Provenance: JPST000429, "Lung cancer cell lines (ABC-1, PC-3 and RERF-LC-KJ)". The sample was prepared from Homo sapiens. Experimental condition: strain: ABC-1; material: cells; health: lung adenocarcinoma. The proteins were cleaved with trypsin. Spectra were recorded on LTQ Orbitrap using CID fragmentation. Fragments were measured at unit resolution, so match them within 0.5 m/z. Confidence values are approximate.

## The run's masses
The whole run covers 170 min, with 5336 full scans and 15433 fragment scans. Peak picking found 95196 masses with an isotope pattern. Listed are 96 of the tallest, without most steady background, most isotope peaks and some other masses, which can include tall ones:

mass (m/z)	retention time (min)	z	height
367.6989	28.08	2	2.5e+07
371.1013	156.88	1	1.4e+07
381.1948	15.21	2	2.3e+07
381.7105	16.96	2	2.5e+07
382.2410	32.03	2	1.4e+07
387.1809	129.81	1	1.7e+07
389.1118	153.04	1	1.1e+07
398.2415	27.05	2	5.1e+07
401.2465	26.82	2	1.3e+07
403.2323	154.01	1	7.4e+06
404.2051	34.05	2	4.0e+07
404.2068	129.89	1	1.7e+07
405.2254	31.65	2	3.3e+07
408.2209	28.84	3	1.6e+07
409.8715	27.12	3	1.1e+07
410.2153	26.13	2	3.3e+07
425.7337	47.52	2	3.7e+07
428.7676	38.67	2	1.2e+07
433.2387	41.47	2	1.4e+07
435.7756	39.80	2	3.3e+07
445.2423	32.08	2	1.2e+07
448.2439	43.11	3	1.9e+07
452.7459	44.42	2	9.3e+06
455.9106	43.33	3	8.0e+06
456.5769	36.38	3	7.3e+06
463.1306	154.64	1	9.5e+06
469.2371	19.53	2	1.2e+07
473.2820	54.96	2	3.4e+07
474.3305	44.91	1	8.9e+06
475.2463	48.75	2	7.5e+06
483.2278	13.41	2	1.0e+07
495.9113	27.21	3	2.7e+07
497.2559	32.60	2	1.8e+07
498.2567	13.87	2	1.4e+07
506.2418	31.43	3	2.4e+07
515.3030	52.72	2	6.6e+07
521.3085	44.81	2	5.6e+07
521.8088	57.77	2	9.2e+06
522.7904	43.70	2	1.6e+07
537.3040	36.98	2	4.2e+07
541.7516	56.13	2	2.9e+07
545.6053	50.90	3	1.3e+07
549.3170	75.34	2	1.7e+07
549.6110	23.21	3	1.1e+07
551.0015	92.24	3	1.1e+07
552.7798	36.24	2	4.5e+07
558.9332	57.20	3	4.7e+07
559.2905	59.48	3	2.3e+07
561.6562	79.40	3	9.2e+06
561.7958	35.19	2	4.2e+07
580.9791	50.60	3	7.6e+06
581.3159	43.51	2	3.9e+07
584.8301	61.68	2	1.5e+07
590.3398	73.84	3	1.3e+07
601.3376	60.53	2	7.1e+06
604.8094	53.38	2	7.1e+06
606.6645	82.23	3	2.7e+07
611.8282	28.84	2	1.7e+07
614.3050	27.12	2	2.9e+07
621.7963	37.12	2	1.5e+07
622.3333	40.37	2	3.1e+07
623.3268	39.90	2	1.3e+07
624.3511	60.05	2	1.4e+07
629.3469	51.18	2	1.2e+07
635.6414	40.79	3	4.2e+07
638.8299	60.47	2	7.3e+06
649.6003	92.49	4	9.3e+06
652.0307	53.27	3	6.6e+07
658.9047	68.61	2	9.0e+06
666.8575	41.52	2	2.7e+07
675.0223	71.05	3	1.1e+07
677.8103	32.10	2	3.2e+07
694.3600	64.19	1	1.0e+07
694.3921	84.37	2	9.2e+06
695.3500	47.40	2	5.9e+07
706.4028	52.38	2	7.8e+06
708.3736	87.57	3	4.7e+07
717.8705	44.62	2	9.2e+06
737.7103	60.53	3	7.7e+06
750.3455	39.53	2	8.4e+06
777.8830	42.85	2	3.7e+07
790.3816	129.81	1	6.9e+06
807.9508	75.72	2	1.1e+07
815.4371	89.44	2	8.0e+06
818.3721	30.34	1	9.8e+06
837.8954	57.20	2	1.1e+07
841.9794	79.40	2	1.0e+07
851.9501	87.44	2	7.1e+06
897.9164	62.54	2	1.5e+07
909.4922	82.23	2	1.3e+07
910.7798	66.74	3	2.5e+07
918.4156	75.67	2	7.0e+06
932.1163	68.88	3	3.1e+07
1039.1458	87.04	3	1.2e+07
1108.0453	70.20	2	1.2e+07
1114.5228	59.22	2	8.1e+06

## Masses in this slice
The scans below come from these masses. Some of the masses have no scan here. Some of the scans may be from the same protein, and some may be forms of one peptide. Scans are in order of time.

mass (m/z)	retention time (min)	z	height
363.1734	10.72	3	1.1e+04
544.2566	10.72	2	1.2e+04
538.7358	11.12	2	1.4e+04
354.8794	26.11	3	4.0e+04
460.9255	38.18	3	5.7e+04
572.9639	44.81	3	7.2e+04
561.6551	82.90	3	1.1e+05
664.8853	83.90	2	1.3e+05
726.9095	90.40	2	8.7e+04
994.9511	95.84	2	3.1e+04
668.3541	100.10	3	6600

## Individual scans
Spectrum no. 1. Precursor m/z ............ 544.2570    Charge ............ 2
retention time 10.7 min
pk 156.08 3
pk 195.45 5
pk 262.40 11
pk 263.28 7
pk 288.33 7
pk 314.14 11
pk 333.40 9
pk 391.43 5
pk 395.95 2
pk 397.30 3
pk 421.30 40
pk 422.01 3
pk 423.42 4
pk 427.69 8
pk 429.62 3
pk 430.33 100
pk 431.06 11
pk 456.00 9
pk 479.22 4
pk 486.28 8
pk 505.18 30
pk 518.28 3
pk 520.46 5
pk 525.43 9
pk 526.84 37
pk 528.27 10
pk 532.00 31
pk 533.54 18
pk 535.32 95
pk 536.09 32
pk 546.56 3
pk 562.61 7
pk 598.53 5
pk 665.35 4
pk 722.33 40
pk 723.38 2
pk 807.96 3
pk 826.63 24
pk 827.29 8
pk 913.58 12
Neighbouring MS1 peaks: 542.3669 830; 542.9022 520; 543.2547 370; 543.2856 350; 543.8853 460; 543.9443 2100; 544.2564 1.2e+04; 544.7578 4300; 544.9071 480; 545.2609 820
Putative IDs: {"IDHGHHESR": 0.99}
Annotation:
- 430.33: y7++
- 535.32: prec-H2O++
- 722.33: y6+
- 826.63: b7+
- 913.58: b8+
- 262.40: y2+
- 528.27: y4+
- 333.40: y5++
- 391.43: y3+
- 665.35: y5+
- 423.42: b4+
- 723.38: y6+ isotope

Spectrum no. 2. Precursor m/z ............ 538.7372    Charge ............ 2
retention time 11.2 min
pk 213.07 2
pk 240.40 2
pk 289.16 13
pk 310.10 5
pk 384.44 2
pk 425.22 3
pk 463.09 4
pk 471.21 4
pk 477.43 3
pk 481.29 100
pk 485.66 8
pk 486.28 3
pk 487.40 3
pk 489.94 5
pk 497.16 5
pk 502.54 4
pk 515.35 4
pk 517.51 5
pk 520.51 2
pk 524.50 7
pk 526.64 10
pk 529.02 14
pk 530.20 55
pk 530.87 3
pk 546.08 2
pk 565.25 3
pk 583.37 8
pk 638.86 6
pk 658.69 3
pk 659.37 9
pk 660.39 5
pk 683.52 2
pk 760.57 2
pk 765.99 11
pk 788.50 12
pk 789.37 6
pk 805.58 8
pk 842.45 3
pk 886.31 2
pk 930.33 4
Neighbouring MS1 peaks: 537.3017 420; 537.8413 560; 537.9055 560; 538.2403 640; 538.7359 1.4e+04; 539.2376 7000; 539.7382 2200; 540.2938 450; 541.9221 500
Putative IDs: {"DREEEENR": 0.98}
Annotation:
- 481.29: y7++
- 289.16: y2+
- 788.50: b6+
- 659.37: b5+
- 805.58: y6+
- 789.37: b6+ isotope
- 660.39: b5+ isotope

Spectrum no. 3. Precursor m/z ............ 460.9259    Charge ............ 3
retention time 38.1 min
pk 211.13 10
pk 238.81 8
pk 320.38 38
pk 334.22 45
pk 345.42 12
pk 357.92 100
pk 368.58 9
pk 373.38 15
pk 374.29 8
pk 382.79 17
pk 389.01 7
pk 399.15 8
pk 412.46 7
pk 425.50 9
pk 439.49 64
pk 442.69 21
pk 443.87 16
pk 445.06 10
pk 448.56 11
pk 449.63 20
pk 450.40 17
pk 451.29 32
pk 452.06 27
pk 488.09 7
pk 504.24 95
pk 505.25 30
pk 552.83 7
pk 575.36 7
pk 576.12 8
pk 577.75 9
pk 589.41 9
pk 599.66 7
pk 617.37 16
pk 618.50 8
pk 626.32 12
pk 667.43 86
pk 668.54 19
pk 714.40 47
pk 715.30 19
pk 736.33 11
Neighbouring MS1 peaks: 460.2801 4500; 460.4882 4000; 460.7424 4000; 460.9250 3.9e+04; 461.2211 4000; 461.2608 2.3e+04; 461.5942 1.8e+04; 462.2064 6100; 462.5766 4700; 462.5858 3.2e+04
Putative IDs: {"LRPHYPLMPTR": 0.85}
Annotation:
- 357.92: y6++
- 504.24: y4+
- 667.43: b5+
- 439.49: y7++ or b7++
- 714.40: y6+
- 334.22: b5++
- 505.25: y4+ isotope
- 715.30: y6+ isotope
- 668.54: b5+ isotope
- 382.79: b6++
- 617.37: y5+
- 618.50: y5+ isotope

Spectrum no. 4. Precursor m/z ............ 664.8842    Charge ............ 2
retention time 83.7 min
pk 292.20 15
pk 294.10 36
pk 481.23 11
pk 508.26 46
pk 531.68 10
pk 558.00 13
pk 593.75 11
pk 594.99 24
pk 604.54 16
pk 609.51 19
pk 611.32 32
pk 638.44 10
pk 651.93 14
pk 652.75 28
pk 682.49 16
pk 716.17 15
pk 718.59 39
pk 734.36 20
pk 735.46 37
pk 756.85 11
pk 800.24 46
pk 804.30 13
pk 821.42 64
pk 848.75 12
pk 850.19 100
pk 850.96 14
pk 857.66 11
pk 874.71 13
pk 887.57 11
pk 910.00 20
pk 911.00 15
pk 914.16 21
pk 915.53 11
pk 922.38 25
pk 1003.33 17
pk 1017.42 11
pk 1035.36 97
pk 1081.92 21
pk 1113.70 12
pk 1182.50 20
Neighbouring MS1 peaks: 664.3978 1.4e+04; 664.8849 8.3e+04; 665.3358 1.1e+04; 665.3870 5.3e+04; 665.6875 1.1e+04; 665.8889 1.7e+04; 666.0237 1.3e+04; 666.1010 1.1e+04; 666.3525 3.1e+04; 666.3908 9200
Putative IDs: {"LVINGNPITIFQ": 0.99}
Annotation:
- 1035.36: b10+
- 821.42: b8+
- 508.26: y4+
- 718.59: y6+
- 294.10: y2+
- 611.32: b6+
- 922.38: b9+
- 1182.50: b11+
- 1003.33: y9+
- 804.30: b8-NH3+
- 1017.42: b10-H2O+

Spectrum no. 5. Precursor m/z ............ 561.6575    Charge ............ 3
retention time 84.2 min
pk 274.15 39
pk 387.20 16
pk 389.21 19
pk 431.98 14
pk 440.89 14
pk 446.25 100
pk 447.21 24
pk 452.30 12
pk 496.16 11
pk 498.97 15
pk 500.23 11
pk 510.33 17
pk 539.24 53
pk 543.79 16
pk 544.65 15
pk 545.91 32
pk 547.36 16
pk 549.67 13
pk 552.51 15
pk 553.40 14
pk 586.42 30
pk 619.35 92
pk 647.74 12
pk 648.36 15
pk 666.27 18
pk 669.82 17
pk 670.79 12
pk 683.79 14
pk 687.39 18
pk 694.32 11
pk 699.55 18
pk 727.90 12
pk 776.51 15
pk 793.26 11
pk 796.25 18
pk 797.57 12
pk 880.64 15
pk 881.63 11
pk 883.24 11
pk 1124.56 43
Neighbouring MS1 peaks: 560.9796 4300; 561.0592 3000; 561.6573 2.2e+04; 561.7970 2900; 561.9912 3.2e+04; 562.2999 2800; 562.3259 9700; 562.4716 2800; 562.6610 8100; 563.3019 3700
Putative IDs: {"NTTEKLGVSAPTIPVR": 0.35}
Annotation:
- 446.25: b4+
- 619.35: y12++
- 274.15: y2+
- 447.21: b4+ isotope
- 687.39: b6+
- 498.97: y10++
- 683.79: y13++
- 549.67: b11++

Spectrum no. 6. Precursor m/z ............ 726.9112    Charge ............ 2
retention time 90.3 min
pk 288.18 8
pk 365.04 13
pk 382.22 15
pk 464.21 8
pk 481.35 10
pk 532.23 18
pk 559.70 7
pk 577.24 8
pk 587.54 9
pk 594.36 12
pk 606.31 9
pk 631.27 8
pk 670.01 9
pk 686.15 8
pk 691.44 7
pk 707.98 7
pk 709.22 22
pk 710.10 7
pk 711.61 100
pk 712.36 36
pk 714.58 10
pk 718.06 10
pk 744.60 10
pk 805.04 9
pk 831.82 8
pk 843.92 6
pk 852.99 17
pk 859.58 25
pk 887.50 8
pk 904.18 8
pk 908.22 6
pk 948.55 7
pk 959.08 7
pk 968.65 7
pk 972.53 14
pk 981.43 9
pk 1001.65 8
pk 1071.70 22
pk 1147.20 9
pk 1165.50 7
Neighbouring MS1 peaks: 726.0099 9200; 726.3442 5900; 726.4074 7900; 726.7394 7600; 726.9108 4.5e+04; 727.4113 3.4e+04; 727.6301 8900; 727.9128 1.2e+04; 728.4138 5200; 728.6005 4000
Putative IDs: {"NPGLVLDIVEDLR": 0.99}
Annotation:
- 859.58: y7+
- 1071.70: y9+
- 709.22: b7+
- 532.23: y4+
- 382.22: b4+
- 972.53: y8+
- 365.04: b4-NH3+
- 594.36: b6+
- 481.35: b5+
- 718.06: prec-H2O++
- 744.60: y6+
- 670.01: y12++
- 464.21: b5-NH3+
- 631.27: y5+
- 288.18: y2+
- 577.24: b6-NH3+
- 691.44: b7-H2O+
- 710.10: b7+ isotope
- 1165.50: b11+

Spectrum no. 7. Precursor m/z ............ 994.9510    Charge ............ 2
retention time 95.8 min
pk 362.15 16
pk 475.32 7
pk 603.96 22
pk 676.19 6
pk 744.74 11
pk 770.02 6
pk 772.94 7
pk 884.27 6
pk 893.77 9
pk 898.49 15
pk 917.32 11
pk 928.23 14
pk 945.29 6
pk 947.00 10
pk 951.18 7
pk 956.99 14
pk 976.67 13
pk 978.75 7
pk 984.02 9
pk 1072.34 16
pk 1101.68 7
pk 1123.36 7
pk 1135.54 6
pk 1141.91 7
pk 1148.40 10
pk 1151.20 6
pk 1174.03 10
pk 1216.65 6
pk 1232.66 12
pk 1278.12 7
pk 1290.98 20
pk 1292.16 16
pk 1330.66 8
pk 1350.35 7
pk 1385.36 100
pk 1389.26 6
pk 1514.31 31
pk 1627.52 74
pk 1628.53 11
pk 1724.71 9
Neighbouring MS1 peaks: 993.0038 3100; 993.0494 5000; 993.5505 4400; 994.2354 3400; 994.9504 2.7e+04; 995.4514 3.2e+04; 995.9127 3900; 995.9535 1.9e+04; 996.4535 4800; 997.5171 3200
Putative IDs: {"EYFGEFGEIEAIELPMD": 0.90}
Annotation:
- 1385.36: b12+
- 1627.52: b14+
- 1514.31: b13+
- 603.96: y5+
- 1072.34: b9+
- 362.15: y3+
- 1628.53: b14+ isotope
- 917.32: y8+
- 1724.71: b15+
- 475.32: y4+
- 1216.65: y11+

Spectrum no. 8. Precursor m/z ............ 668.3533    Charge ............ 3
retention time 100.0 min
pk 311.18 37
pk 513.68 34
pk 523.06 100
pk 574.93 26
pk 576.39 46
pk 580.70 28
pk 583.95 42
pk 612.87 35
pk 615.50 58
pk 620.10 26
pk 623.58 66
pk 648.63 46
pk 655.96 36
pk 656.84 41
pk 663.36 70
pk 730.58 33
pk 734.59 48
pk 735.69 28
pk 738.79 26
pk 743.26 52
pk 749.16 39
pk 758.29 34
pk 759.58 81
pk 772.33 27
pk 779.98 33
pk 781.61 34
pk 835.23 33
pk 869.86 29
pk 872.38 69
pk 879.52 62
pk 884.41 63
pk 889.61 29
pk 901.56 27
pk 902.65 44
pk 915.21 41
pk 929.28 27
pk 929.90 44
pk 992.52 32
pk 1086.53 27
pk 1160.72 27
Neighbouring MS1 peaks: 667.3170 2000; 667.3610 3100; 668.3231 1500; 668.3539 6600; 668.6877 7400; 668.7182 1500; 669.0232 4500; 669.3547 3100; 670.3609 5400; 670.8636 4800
Putative IDs: {"NMVDVLVTTAGGVEEDLIK": 0.45}
Annotation:
- 523.06: b10++
- 872.38: b8+ or b17++
- 879.52: y17++
- 902.65: y8+
- 758.29: b15++
- 772.33: y15++
- 929.28: b18++

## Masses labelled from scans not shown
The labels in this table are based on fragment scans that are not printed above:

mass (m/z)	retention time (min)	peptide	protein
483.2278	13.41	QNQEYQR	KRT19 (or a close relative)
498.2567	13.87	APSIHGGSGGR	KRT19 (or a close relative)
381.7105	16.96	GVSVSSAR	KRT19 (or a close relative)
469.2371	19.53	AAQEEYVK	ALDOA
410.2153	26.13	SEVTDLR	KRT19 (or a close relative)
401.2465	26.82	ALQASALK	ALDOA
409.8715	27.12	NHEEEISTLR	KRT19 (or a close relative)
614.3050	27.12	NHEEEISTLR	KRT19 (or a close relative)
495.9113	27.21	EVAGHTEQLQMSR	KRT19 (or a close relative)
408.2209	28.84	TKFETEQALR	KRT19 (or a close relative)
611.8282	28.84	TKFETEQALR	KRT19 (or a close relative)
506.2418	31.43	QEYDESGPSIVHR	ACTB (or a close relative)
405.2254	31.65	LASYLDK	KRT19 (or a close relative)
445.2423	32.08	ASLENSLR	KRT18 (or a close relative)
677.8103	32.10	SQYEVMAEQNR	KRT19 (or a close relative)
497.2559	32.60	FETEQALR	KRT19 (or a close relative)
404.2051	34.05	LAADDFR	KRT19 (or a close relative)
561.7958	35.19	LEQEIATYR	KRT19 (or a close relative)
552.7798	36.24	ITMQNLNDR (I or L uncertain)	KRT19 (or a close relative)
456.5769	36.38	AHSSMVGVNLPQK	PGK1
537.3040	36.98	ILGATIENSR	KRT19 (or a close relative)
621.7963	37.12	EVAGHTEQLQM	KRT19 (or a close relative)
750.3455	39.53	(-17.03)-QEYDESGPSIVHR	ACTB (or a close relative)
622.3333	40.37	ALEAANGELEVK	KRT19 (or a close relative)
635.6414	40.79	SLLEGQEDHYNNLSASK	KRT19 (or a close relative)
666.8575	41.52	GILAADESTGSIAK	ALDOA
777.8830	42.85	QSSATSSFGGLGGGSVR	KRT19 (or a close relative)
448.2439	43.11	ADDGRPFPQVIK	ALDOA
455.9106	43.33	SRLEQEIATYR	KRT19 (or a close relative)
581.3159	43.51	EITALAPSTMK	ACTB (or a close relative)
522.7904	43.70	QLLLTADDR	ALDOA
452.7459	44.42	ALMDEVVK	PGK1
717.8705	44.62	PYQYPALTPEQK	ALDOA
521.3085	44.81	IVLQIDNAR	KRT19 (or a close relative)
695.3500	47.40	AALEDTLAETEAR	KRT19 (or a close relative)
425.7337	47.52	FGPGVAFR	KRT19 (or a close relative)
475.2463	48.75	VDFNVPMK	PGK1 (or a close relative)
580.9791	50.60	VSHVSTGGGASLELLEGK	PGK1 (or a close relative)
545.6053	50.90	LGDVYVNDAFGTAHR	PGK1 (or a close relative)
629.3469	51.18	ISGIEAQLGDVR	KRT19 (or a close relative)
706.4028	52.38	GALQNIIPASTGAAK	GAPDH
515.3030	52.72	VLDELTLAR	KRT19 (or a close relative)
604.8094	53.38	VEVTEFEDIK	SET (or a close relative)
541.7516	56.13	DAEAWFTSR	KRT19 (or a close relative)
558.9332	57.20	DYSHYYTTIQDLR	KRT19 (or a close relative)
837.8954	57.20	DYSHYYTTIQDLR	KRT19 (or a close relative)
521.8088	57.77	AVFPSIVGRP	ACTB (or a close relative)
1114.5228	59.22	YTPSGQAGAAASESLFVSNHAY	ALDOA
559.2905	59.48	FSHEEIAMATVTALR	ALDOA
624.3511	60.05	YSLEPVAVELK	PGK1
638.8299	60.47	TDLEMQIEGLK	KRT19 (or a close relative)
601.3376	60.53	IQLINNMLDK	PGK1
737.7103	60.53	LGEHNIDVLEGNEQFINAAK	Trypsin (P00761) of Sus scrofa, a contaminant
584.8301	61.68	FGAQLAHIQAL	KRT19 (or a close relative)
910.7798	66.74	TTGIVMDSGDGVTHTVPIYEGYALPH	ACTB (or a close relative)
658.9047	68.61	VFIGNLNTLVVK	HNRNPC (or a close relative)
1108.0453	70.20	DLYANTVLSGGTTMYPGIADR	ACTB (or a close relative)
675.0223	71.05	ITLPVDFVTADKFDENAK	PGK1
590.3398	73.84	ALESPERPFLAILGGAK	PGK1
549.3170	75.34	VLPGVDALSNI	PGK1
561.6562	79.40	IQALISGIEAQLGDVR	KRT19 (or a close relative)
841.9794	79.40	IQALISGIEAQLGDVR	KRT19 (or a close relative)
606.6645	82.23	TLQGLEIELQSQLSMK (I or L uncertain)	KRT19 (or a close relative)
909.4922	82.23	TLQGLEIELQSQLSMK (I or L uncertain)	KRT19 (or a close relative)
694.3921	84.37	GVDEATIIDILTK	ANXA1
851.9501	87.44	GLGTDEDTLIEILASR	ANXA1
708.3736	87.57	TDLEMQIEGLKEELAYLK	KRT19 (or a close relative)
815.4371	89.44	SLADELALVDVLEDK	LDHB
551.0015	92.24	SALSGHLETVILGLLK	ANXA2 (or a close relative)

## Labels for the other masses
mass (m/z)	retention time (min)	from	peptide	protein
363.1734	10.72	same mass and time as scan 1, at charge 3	IDHGHHESR	ALPP (or a close relative)
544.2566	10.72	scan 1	IDHGHHESR	ALPP (or a close relative)
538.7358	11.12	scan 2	DREEEENR	FAM50A (or a close relative)
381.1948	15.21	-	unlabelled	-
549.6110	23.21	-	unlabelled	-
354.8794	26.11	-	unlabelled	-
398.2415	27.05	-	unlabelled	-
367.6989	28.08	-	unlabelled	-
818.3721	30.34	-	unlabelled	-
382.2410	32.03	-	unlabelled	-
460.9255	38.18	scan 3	LRPHYPLMPTR	-
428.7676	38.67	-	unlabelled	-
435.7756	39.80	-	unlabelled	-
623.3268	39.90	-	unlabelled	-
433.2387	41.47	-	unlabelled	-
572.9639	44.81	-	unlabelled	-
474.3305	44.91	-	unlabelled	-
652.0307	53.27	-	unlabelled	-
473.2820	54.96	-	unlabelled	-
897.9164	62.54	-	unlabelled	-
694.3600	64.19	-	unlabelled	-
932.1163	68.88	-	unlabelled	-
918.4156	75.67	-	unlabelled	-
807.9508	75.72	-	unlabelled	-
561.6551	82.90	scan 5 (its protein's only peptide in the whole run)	NTTEKLGVSAPTIPVR (only a guess)	MDM1, if the peptide is right (rests on one peptide)
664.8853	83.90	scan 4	LVINGNPITIFQ	GAPDH
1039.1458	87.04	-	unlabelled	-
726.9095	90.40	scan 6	NPGLVLDIVEDLR	DHPS
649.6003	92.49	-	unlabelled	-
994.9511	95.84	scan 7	EYFGEFGEIEAIELPMD	HNRNPAB
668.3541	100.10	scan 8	NMVDVLVTTAGGVEEDLIK (only a guess)	DHPS, if the peptide is right
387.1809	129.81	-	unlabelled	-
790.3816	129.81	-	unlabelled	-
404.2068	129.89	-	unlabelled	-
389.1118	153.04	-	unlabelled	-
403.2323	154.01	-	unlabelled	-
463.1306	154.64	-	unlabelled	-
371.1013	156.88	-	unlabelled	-